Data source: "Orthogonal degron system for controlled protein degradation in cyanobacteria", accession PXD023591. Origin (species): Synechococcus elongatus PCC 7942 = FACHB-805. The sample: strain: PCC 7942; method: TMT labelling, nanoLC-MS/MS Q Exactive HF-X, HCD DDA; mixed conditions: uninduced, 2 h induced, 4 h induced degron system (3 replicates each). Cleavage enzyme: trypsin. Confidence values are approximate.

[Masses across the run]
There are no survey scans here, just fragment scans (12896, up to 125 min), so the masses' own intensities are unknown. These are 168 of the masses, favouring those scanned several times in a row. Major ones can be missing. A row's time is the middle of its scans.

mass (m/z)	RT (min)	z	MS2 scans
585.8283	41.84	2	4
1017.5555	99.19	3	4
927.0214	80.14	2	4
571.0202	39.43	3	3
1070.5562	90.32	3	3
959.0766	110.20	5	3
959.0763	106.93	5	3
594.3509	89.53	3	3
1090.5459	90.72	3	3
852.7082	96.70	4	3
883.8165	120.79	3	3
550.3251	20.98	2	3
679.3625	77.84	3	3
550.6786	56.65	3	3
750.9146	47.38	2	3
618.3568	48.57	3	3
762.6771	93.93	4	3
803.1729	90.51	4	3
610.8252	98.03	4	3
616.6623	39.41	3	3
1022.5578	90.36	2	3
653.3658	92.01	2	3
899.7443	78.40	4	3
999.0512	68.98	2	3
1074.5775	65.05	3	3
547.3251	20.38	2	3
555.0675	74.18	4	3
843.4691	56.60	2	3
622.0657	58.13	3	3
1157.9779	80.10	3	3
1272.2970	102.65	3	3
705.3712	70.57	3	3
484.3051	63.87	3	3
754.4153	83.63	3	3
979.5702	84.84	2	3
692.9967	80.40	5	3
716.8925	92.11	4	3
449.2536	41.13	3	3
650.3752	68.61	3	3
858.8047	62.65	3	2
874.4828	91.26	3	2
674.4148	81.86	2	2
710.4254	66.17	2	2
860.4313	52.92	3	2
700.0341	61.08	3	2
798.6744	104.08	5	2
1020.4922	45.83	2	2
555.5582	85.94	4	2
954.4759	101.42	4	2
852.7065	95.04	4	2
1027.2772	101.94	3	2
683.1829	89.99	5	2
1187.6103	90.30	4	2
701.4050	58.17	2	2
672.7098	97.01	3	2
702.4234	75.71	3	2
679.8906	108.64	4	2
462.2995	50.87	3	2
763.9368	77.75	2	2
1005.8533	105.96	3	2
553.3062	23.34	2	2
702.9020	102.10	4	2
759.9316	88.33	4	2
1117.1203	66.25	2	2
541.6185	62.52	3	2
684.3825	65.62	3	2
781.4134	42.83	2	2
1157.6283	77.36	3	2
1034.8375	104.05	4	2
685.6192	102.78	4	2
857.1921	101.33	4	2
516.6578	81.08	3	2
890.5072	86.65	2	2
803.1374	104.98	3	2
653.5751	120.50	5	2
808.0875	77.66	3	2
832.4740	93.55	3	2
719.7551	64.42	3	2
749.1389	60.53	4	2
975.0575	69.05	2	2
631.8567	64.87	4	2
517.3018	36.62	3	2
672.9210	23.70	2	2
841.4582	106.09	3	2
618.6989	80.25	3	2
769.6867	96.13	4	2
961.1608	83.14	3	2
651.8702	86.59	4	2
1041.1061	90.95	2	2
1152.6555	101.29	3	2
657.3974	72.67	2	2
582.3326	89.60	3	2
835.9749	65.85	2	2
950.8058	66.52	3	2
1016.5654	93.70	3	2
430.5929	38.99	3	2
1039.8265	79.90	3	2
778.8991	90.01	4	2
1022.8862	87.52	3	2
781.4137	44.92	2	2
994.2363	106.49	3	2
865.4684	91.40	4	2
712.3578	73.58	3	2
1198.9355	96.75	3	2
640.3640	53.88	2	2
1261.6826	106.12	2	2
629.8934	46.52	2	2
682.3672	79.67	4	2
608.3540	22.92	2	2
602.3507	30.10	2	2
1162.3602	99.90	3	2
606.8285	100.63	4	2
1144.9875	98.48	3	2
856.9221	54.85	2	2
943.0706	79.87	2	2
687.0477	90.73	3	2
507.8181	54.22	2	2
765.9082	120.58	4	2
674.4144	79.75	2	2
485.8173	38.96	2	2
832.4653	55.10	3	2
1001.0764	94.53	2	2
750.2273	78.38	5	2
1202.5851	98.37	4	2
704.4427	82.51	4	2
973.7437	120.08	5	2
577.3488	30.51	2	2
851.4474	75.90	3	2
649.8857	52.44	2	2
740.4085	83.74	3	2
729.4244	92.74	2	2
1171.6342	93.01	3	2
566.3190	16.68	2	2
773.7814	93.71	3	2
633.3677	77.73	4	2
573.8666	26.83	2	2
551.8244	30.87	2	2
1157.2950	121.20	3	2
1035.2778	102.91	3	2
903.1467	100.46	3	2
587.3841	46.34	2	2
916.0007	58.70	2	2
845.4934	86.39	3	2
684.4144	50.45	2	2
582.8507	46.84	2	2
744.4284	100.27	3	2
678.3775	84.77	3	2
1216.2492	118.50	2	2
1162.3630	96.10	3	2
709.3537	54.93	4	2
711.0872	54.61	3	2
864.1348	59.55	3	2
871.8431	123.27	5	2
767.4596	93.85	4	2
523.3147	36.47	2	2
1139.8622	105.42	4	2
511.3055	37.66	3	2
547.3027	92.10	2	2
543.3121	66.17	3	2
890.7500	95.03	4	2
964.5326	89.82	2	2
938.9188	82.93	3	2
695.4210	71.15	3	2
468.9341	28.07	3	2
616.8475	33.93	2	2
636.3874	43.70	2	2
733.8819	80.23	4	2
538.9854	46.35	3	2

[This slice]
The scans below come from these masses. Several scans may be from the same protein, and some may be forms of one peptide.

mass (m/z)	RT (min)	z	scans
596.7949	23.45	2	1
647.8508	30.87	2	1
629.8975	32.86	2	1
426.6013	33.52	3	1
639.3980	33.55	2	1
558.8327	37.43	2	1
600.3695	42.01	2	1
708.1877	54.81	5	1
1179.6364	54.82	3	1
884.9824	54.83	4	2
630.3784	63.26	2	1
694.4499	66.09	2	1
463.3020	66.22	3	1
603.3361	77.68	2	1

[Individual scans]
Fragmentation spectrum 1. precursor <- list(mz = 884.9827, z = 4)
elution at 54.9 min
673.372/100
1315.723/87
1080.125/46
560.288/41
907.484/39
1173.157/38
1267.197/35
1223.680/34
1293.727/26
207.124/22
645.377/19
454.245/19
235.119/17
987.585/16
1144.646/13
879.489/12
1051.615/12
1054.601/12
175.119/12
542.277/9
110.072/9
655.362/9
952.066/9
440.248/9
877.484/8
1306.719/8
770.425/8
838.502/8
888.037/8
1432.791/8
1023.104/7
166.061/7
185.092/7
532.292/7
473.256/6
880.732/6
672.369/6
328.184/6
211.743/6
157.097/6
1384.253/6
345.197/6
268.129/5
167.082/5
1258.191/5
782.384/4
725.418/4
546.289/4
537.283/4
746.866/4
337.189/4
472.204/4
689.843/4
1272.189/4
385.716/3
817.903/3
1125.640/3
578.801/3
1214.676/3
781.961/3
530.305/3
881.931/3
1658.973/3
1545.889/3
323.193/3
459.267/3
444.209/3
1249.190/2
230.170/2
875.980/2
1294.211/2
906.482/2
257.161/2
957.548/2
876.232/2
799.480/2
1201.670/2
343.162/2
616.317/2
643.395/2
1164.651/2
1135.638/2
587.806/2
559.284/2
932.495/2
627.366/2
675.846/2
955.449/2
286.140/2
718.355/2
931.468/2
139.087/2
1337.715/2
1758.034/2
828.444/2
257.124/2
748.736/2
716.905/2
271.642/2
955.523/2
Proposed peptides:
- (+229.16)-DQSIPHPSTGEGGAAQVLIRPAAPGTGVIAGGAVR (high, 99%)
Annotation: 110.072 is imm H, 157.097 is internal-GV, 167.082 is internal-PS-18, 175.119 is y1, 185.092 is internal-PS, 207.124 is internal-PH-28, 230.170 is cleaved tag, 235.119 is internal-PH, 257.124 is internal-GGAA, 257.161 is y2-17, 268.129 is internal-PST-18, 286.140 is internal-PST, 337.189 is internal-PAAP, 343.162 is internal-PSTG, 345.197 is b1, 454.245 is b6^2+, 459.267 is y5, 472.204 is internal-PSTGE, 473.256 is b2, 530.305 is y6, 532.292 is a3, 537.283 is b8-18^2+, 542.277 is b3-18, 546.289 is b8^2+, 560.288 is b3, 587.806 is b9-18^2+, 616.317 is b10-18^2+, 643.395 is y7, 645.377 is a4, 655.362 is b4-18, 673.372 is b4, 689.843 is b11^2+, 716.905 is y16-17^2+, 718.355 is b12^2+, 725.418 is y16^2+, 746.866 is b13^2+, 748.736 is b20^3+, 770.425 is b5, 781.961 is y17^2+, 782.384 is b14^2+, 799.480 is y9, 817.903 is b15^2+, 828.444 is b23^3+, 838.502 is y18^2+, 877.484 is y29^3+, 879.489 is a6, 880.732 is p-17^4+, 881.931 is b16^2+, 888.037 is y19^2+, 907.484 is b6, 931.468 is b17^2+, 932.495 is b27^3+, 952.066 is y20^2+, 955.523 is y31^3+, 957.548 is y11, 987.585 is y21^2+, 1023.104 is y22^2+, 1051.615 is y23^2+, 1054.601 is y12, 1080.125 is y24^2+, 1125.640 is y13, 1135.638 is y25-18^2+, 1144.646 is y25^2+, 1164.651 is y26-17^2+, 1173.157 is y26^2+, 1214.676 is y27-18^2+, 1223.680 is y27^2+, 1258.191 is y28-18^2+, 1267.197 is y28^2+, 1293.727 is y15, 1306.719 is y29-18^2+, 1315.723 is y29^2+, 1384.253 is y30^2+, 1432.791 is y31^2+, 1545.889 is y17-17, 1658.973 is y18-17, 1758.034 is y19-17

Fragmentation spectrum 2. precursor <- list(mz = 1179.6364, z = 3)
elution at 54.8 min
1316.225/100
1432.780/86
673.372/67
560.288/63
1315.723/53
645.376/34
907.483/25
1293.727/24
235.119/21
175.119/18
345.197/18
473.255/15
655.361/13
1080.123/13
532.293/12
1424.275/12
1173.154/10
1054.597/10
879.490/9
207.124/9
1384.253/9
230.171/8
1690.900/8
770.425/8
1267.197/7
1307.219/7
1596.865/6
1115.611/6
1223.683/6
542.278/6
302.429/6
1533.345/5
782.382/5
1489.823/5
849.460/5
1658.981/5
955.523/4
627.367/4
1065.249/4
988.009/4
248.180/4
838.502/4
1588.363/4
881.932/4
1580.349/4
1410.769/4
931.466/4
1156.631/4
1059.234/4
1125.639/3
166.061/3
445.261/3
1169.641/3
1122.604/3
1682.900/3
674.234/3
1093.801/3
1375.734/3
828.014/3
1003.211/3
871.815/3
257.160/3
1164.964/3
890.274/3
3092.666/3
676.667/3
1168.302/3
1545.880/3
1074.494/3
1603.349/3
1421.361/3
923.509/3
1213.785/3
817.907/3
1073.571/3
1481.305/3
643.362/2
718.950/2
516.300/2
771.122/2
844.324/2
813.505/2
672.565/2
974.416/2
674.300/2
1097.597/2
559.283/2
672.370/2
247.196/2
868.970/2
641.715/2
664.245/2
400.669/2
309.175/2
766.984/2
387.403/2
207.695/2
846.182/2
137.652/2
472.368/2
Same neutral mass as scan 1, at another charge and at about the same time. Shared peaks include that scan's y18^2+, y24^2+, y26^2+, y27^2+, y28^2+, y29^2+, y30^2+ and y31^2+.
Proposed peptides:
- (+229.16)-DQSIPHPSTGEGGAAQVLIRPAAPGTGVIAGGAVR (high, 99%)
Annotation: 175.119 is y1, 207.124 is internal-PH-28, 230.171 is cleaved tag, 235.119 is internal-PH, 257.160 is y2-17, 345.197 is b1, 445.261 is a2, 473.255 is b2, 532.293 is a3, 542.278 is b3-18, 560.288 is b3, 645.376 is a4, 655.361 is b4-18, 673.372 is b4, 770.425 is b5, 782.382 is b14^2+, 817.907 is b15^2+, 838.502 is y18^2+, 879.490 is a6, 881.932 is b16^2+, 907.483 is b6, 931.466 is b17^2+, 988.009 is b18^2+, 1054.597 is y12, 1080.123 is y24^2+, 1122.604 is b20^2+, 1125.639 is y13, 1173.154 is y26^2+, 1223.683 is y27^2+, 1267.197 is y28^2+, 1293.727 is y15, 1307.219 is y29-17^2+, 1315.723 is y29^2+, 1316.225 is y29^2+ 13C, 1375.734 is y30-17^2+, 1384.253 is y30^2+, 1424.275 is y31-17^2+, 1432.780 is y31^2+, 1545.880 is y17-17, 1596.865 is b32^2+, 1658.981 is y18-17

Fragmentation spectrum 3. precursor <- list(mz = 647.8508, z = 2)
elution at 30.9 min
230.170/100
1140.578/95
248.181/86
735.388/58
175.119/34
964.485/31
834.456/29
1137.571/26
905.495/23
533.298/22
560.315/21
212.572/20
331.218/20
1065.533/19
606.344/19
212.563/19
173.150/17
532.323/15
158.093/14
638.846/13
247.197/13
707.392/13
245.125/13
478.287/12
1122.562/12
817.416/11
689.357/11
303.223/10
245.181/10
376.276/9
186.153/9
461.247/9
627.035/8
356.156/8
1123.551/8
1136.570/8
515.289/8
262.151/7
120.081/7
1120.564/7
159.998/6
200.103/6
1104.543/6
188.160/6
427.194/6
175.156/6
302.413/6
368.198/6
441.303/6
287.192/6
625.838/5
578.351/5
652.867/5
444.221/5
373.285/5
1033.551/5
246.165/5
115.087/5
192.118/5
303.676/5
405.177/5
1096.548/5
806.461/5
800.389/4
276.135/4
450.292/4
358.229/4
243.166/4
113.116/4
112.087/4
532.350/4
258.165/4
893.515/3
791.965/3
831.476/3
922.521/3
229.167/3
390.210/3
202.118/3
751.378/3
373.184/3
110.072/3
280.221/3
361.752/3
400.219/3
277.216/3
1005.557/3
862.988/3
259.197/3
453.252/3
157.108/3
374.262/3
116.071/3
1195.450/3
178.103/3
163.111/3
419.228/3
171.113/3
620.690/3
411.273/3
Proposed peptides:
- (+229.16)-TFQEVAQSR (high, 99%)
Annotation: 112.087 is imm R-17, 120.081 is imm F, 157.108 is y1-18, 158.093 is y1-17, 175.119 is y1, 230.170 is cleaved tag, 245.125 is y2-17, 262.151 is y2, 303.223 is a1, 331.218 is b1, 373.184 is y3-17, 390.210 is y3, 405.177 is internal-FQE, 444.221 is y4-17, 450.292 is a2, 461.247 is y4, 478.287 is b2, 560.315 is y5, 578.351 is a3, 606.344 is b3, 638.846 is p-18^2+, 689.357 is y6, 707.392 is a4, 735.388 is b4, 800.389 is y7-17, 806.461 is a5, 817.416 is y7, 834.456 is b5, 905.495 is b6, 964.485 is y8, 1005.557 is a7, 1033.551 is b7

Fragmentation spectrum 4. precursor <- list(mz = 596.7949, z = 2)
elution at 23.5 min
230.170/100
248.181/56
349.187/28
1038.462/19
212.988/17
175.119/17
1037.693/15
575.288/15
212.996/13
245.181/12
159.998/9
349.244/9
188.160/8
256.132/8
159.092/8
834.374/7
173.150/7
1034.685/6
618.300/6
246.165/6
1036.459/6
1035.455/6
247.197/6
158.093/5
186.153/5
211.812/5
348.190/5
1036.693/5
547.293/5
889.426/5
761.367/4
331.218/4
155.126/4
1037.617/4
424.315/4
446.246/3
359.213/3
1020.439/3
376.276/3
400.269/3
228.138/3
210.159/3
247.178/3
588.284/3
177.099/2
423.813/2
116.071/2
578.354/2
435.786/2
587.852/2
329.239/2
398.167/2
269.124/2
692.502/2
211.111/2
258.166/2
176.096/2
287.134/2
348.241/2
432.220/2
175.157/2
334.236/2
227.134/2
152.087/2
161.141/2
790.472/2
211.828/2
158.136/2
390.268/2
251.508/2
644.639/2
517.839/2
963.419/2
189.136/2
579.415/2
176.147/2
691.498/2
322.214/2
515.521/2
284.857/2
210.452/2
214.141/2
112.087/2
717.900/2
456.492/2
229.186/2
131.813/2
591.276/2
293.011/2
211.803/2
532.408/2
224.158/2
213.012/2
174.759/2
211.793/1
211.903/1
Proposed peptides:
- (+229.16)-ESEWQER (high, 99%)
Annotation: 112.087 is imm R-17, 158.093 is y1-17, 159.092 is imm W, 175.119 is y1, 230.170 is cleaved tag, 287.134 is y2-17, 331.218 is a1, 359.213 is b1, 432.220 is y3, 446.246 is b2, 547.293 is a3, 575.288 is b3, 588.284 is p-17^2+, 618.300 is y4, 761.367 is b4, 834.374 is y6, 889.426 is b5

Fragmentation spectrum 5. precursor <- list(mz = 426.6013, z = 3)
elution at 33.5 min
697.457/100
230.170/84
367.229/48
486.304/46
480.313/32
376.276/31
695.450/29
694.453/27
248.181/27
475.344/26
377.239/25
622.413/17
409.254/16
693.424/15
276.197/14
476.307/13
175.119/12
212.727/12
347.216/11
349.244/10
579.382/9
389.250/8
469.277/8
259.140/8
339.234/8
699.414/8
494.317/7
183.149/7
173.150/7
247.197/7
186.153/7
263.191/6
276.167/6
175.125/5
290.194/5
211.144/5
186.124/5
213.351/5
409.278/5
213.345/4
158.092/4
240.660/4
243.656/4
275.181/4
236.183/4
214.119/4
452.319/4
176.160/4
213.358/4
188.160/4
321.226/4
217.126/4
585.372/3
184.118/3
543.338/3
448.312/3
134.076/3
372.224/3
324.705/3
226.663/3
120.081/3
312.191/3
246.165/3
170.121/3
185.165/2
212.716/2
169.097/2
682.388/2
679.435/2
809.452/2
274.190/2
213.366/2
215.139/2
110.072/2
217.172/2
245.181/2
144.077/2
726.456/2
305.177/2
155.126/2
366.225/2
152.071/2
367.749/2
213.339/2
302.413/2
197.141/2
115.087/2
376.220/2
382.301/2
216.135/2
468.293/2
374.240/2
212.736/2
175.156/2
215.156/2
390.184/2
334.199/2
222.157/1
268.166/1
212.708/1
Proposed peptides:
- (+229.16)-HLVNVPLTR (high, 99%)
Annotation: 110.072 is imm H, 158.092 is y1-17, 175.119 is y1, 184.118 is b1^2+, 186.124 is y3-18^2+, 230.170 is cleaved tag, 240.660 is b2^2+, 243.656 is y4^2+, 259.140 is y2-17, 276.167 is y2, 290.194 is b3^2+, 312.191 is internal-PLT, 339.234 is a1, 347.216 is b4^2+, 367.229 is b1, 372.224 is y3-17, 389.250 is y3, 452.319 is a2, 468.293 is y4-18, 469.277 is y4-17, 480.313 is b2, 486.304 is y4, 543.338 is b8-18^2+, 579.382 is b3, 585.372 is y5, 682.388 is y6-17, 693.424 is b4, 699.414 is y6

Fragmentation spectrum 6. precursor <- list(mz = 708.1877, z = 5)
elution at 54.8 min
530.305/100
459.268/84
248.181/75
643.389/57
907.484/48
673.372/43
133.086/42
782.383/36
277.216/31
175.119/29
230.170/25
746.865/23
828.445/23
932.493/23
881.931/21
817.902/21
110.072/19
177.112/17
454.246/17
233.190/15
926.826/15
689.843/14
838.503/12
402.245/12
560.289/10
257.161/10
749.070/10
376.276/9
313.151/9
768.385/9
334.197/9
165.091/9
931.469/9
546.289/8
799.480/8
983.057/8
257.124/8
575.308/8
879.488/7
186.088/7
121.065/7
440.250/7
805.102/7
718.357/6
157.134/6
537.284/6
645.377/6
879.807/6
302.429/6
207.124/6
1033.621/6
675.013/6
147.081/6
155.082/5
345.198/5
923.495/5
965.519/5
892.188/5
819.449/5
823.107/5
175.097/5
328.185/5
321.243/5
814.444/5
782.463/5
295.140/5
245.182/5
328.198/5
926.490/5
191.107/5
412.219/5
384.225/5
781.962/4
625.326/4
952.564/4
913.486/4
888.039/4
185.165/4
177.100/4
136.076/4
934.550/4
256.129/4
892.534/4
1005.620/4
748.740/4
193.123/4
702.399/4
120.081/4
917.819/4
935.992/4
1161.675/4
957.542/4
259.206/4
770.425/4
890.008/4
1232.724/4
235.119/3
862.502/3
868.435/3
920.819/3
The same neutral mass as scan 1, in a different charge state and at about the same time. Shared peaks include that scan's y5, y6, y7, y9, y11, y17^2+, y18^2+ and y19^2+.
Proposed peptides:
- (+229.16)-DQSIPHPSTGEGGAAQVLIRPAAPGTGVIAGGAVR (high, 99%)
Annotation: 110.072 is imm H, 155.082 is internal-PG, 175.119 is y1, 186.088 is internal-GGA, 207.124 is internal-PH-28, 230.170 is cleaved tag, 235.119 is internal-PH, 256.129 is internal-PGT, 257.124 is internal-GGAA, 257.161 is y2-17, 313.151 is internal-PGTG, 328.198 is y3-17, 345.198 is b1, 402.245 is y4, 412.219 is internal-PGTGV, 454.246 is b6^2+, 459.268 is y5, 530.305 is y6, 537.284 is b8-18^2+, 546.289 is b8^2+, 560.289 is b3, 625.326 is b10^2+, 643.389 is y7, 645.377 is a4, 673.372 is b4, 689.843 is b11^2+, 718.357 is b12^2+, 746.865 is b13^2+, 748.740 is b20^3+, 749.070 is b20^3+ 13C, 770.425 is b5, 781.962 is y17^2+, 782.383 is b14^2+, 782.463 is y17^2+ 13C, 799.480 is y9, 817.902 is b15^2+, 828.445 is b23^3+, 838.503 is y18^2+, 879.488 is a6, 879.807 is b25^3+, 881.931 is b16^2+, 888.039 is y19^2+, 907.484 is b6, 913.486 is b26^3+, 931.469 is b17^2+, 932.493 is b27^3+, 957.542 is y11, 965.519 is b28^3+

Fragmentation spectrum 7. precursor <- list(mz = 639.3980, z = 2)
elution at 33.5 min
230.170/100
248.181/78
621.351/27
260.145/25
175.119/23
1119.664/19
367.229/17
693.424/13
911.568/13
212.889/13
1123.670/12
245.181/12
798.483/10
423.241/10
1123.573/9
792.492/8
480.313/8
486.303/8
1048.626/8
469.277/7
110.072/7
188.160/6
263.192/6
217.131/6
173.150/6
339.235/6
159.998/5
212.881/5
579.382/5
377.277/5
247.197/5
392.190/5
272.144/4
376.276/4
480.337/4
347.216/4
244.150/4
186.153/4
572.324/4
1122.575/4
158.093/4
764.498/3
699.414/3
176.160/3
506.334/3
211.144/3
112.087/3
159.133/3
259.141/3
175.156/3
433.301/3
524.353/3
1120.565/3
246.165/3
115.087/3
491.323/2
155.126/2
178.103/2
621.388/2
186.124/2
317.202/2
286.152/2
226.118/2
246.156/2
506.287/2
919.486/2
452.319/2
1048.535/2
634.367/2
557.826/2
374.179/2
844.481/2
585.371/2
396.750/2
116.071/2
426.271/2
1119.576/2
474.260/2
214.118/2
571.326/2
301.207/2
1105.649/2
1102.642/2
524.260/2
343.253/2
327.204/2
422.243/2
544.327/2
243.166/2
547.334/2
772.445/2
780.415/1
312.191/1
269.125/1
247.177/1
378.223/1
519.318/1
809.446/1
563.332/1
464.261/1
Same neutral mass as scan 5, in a different charge state and at about the same time. The peaks in common include scan 5's b2, b3, b4, b4^2+, y1, y4, y5 and y6.
Proposed peptides:
- (+229.16)-HLVNVPLTR (high, 99%)
Annotation: 110.072 is imm H, 112.087 is imm R-17, 158.093 is y1-17, 175.119 is y1, 230.170 is cleaved tag, 259.141 is y2-17, 312.191 is internal-PLT, 327.204 is internal-LVN, 339.235 is a1, 347.216 is b4^2+, 367.229 is b1, 396.750 is b5^2+, 426.271 is internal-LVNV, 452.319 is a2, 469.277 is y4-17, 480.313 is b2, 486.303 is y4, 579.382 is b3, 585.371 is y5, 693.424 is b4, 699.414 is y6, 764.498 is a5, 792.492 is b5, 798.483 is y7, 911.568 is y8

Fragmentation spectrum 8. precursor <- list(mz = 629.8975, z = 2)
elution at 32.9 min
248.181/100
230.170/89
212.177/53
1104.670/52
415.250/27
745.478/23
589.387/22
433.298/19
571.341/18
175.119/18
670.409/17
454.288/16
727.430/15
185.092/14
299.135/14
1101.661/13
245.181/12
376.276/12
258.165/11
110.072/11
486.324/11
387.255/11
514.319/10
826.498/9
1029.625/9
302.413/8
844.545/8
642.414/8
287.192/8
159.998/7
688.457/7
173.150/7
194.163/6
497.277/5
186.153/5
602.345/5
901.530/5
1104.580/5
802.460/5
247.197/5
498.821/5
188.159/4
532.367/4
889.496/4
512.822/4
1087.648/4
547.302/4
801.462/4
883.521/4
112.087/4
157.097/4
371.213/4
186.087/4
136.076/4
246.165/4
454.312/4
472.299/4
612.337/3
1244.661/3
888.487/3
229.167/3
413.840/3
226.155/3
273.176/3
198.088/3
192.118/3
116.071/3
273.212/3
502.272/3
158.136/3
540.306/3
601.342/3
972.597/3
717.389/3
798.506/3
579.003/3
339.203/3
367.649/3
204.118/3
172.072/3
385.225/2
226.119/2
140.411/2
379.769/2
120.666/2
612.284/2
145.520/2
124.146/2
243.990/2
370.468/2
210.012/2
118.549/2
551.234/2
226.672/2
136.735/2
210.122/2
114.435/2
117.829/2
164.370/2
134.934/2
Proposed peptides:
- (+229.16)-GQVGVGVGK(+229.16) (high, 99%)
Annotation: 230.170 is cleaved tag, 287.192 is b1, 376.276 is y1, 387.255 is a2, 415.250 is b2, 433.298 is y2, 486.324 is a3, 514.319 is b3, 532.367 is y3, 571.341 is b4, 589.387 is y4, 642.414 is a5, 670.409 is b5, 688.457 is y5, 727.430 is b6, 745.478 is y6, 798.506 is a7, 826.498 is b7, 844.545 is y7, 883.521 is b8, 972.597 is y8

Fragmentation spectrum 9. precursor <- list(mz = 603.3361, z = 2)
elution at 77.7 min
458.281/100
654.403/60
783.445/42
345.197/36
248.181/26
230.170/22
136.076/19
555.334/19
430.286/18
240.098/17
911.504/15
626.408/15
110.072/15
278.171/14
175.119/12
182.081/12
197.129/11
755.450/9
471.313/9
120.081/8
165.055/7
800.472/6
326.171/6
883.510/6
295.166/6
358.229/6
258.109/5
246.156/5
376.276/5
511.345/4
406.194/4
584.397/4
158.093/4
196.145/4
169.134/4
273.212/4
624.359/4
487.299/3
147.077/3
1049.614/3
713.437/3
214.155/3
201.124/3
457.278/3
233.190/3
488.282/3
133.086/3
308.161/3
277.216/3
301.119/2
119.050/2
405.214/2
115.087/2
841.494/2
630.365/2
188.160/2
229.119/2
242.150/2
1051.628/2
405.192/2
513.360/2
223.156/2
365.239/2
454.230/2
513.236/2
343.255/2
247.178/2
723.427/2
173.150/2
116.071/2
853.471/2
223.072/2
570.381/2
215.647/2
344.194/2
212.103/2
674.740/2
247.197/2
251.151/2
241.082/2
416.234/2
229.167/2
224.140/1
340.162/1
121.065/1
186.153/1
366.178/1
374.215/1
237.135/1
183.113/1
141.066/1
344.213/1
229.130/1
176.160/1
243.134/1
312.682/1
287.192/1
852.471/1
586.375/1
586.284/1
Proposed peptides:
- (+229.16)-DIPVEQLY (high, 99%)
Annotation: 136.076 is imm Y, 169.134 is internal-PV-28, 182.081 is y1, 197.129 is internal-PV, 201.124 is internal-VE-28, 214.155 is internal-QL-28, 229.119 is internal-VE, 230.170 is cleaved tag, 240.098 is internal-EQ-18, 242.150 is internal-QL, 258.109 is internal-EQ, 295.166 is y2, 308.161 is internal-PVE-18, 326.171 is internal-PVE, 345.197 is b1, 405.214 is y3-18, 406.194 is y3-17, 430.286 is a2, 454.230 is internal-PVEQ, 458.281 is b2, 555.334 is b3, 626.408 is a4, 654.403 is b4, 755.450 is a5, 783.445 is b5, 883.510 is a6, 911.504 is b6
Another precursor seems to contribute: (+229.16)-QLIEQLEVHIQAR, charge 3, m/z 602.69; its peaks: 175.119 is y1, 246.156 is y2, 374.215 is y3, 471.313 is b2, 487.299 is y4, 584.397 is b3, 624.359 is y5, 713.437 is b4, 723.427 is y6, 841.494 is b5, 852.471 is y7

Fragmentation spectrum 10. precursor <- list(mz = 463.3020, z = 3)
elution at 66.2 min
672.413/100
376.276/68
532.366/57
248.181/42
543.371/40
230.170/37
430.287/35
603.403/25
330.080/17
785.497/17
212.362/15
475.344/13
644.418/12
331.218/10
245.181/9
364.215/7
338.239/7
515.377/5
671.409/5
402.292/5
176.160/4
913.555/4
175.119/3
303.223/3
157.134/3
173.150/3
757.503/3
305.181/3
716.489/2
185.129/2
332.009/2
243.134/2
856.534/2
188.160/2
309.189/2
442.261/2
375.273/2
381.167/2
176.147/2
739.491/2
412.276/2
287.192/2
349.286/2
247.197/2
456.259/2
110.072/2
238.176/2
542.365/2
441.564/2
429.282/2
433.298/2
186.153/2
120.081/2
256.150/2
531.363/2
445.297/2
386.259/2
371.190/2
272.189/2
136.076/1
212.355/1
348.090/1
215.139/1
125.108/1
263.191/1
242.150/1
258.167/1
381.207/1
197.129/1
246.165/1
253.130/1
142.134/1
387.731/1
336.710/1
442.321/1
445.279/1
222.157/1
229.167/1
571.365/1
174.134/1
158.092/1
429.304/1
Proposed peptides:
- (+229.16)-TVLELAGVK(+229.16) (high, 99%)
Annotation: 157.134 is internal-LA-28, 185.129 is internal-LA, 215.139 is internal-LE-28, 230.170 is cleaved tag, 238.176 is y2^2+, 242.150 is internal-LAG, 243.134 is internal-LE, 303.223 is a1, 331.218 is b1, 371.190 is internal-ELAG, 376.276 is y1, 402.292 is a2, 412.276 is b2-18, 430.287 is b2, 475.344 is y2, 515.377 is a3, 532.366 is y3, 543.371 is b3, 603.403 is y4, 644.418 is a4, 672.413 is b4, 716.489 is y5, 757.503 is a5, 785.497 is b5, 856.534 is b6, 913.555 is b7

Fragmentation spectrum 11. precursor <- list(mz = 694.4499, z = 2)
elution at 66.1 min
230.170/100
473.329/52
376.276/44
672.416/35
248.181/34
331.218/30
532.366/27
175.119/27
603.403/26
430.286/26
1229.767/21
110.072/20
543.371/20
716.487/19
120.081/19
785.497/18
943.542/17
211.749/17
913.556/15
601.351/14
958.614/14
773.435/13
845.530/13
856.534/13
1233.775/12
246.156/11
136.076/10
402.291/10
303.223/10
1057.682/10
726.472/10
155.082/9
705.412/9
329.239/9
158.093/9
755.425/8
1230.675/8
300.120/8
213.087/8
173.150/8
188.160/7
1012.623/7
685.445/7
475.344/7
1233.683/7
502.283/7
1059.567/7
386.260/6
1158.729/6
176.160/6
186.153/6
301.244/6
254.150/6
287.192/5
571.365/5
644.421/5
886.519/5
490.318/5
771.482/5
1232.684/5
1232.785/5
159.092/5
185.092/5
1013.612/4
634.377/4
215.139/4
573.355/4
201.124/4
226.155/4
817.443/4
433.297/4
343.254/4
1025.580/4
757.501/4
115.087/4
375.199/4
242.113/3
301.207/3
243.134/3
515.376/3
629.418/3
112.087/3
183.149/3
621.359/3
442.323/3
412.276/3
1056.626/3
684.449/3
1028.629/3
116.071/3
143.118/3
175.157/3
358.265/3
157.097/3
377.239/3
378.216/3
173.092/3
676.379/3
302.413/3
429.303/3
The same neutral mass as scan 10, in a different charge state and at about the same time. Recurring here: that scan's b5, b6, b7, y1, y2, y3, y4 and y5.
Proposed peptides:
- (+229.16)-TVLELAGVK(+229.16) (high, 99%)
Annotation: 230.170 is cleaved tag, 303.223 is a1, 331.218 is b1, 358.265 is y1-18, 376.276 is y1, 402.291 is a2, 412.276 is b2-18, 430.286 is b2, 475.344 is y2, 515.376 is a3, 532.366 is y3, 543.371 is b3, 603.403 is y4, 644.421 is a4, 672.416 is b4, 685.445 is p-18^2+, 716.487 is y5, 757.501 is a5, 785.497 is b5, 845.530 is y6, 856.534 is b6, 913.556 is b7, 958.614 is y7, 1012.623 is b8, 1057.682 is y8
Another precursor seems to contribute: (+229.16)-AGSGVATLGLPDSPGVPK(+229.16), charge 3, m/z 694.40; its peaks: 473.329 is y2, 502.283 is b4, 601.351 is b5, 629.418 is y4, 726.472 is y5, 773.435 is b7, 886.519 is b8, 943.542 is b9, 1025.580 is y8, 1056.626 is b10

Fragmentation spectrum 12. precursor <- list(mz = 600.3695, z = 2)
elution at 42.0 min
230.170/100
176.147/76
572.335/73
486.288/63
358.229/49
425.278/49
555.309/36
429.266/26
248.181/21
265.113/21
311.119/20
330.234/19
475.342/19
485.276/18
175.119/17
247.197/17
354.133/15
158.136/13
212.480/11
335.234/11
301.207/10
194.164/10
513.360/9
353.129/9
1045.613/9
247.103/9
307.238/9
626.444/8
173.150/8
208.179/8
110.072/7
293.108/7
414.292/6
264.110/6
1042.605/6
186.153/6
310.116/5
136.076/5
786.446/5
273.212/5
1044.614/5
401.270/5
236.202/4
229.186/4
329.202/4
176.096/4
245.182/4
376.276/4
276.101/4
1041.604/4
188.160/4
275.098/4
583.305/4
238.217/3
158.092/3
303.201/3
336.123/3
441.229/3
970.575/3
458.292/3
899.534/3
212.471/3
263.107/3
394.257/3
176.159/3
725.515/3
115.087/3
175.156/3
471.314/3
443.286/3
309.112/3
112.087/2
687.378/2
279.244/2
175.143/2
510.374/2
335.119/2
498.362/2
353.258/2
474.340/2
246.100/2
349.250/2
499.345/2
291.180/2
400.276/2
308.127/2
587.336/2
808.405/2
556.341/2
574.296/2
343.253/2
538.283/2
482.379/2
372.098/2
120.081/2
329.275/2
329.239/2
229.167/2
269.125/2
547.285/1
Proposed peptides:
- (+229.16)-AIVIVGNER (fairly high, 90%)
Annotation: 112.087 is imm R-17, 158.092 is y1-17, 175.119 is y1, 230.170 is cleaved tag, 273.212 is a1, 301.207 is b1, 414.292 is b2, 513.360 is b3, 574.296 is y5, 626.444 is b4, 687.378 is y6, 725.515 is b5, 786.446 is y7, 899.534 is y8

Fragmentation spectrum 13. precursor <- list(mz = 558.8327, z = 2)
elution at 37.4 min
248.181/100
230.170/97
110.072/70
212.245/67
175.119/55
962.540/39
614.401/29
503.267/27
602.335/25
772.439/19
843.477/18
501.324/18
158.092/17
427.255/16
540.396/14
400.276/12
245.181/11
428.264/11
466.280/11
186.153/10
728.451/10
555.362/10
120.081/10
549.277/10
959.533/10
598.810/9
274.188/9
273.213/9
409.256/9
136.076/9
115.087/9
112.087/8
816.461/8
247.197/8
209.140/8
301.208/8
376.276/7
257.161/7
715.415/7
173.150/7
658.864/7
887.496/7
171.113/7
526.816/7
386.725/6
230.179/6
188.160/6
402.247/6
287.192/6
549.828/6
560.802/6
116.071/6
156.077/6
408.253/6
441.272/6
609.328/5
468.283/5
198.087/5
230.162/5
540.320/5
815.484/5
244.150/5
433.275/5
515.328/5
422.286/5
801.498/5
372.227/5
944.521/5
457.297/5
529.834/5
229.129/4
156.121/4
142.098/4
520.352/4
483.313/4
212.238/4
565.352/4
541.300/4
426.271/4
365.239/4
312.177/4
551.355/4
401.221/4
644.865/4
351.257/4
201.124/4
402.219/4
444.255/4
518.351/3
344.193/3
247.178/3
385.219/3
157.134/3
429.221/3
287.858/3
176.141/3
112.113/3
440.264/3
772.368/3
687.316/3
Proposed peptides:
- (+229.16)-ASDVIGAVR (high, 99%)
Annotation: 112.087 is imm R-17, 158.092 is y1-17, 175.119 is y1, 230.170 is cleaved tag, 257.161 is y2-17, 273.213 is a1, 274.188 is y2, 301.208 is b1, 385.219 is y4-17, 402.247 is y4, 503.267 is b3, 515.328 is y5, 549.828 is p-18^2+, 602.335 is b4, 614.401 is y6, 715.415 is b5, 772.439 is b6, 815.484 is a7, 816.461 is y8, 843.477 is b7

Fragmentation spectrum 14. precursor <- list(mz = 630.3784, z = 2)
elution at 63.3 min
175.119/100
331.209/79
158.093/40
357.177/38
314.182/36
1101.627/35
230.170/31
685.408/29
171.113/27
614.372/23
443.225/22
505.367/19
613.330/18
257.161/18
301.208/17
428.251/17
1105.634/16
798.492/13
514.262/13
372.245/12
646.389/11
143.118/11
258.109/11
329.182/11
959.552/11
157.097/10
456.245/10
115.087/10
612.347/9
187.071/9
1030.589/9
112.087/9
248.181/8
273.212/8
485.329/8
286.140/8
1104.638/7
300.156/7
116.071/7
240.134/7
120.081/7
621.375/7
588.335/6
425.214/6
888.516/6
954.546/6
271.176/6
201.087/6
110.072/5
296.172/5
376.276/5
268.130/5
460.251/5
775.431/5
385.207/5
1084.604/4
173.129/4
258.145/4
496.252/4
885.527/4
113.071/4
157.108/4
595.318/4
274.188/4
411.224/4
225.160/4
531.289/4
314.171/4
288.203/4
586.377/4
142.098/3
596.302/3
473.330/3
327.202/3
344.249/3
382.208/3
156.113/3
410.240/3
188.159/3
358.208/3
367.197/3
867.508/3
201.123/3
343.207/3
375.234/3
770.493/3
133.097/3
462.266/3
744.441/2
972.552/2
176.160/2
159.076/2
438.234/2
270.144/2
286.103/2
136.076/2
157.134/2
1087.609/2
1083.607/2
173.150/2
Proposed peptides:
- (+229.16)-AALEALSSLR (high, 99%)
Annotation: 112.087 is imm R-17, 157.108 is y1-18, 158.093 is y1-17, 175.119 is y1, 230.170 is cleaved tag, 271.176 is y2-17, 273.212 is a1, 288.203 is y2, 301.208 is b1, 314.171 is internal-ALE, 344.249 is a2, 358.208 is y3-17, 372.245 is b2, 375.234 is y3, 385.207 is internal-ALEA, 462.266 is y4, 485.329 is b3, 586.377 is a4, 614.372 is b4, 621.375 is p-18^2+, 646.389 is y6, 685.408 is b5, 770.493 is a6, 775.431 is y7, 798.492 is b6, 867.508 is b7-18, 885.527 is b7, 888.516 is y8, 954.546 is b8-18, 959.552 is y9, 972.552 is b8

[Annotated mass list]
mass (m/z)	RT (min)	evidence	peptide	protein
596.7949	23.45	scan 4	(+229.16)-ESEWQER	rpsE
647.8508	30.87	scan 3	(+229.16)-TFQEVAQSR	rpsE
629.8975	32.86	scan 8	(+229.16)-GQVGVGVGK(+229.16)	rpsE
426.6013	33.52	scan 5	(+229.16)-HLVNVPLTR	rpsE
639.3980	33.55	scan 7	(+229.16)-HLVNVPLTR	rpsE
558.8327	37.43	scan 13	(+229.16)-ASDVIGAVR	rpsE
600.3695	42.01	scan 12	(+229.16)-AIVIVGNER	rpsE
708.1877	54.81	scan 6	(+229.16)-DQSIPHPSTGEGGAAQVLIRPAAPGTGVIAGGAVR	rpsE
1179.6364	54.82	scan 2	(+229.16)-DQSIPHPSTGEGGAAQVLIRPAAPGTGVIAGGAVR	rpsE
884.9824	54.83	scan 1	(+229.16)-DQSIPHPSTGEGGAAQVLIRPAAPGTGVIAGGAVR	rpsE
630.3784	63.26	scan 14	(+229.16)-AALEALSSLR	rpsE
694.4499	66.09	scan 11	(+229.16)-TVLELAGVK(+229.16)	rpsE
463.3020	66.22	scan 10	(+229.16)-TVLELAGVK(+229.16)	rpsE
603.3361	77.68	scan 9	(+229.16)-DIPVEQLY	rpsE

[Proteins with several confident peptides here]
- Scans 1, 2, 3, 4, 5, 6, 7, 8, 9, 10, 11, 12, 13 and 14: 10 peptides of Small ribosomal subunit protein uS5 (rpsE, Q31L23). These scans cover residues 22-28, 49-75, 84-136 and 154-180 of its 180 residues.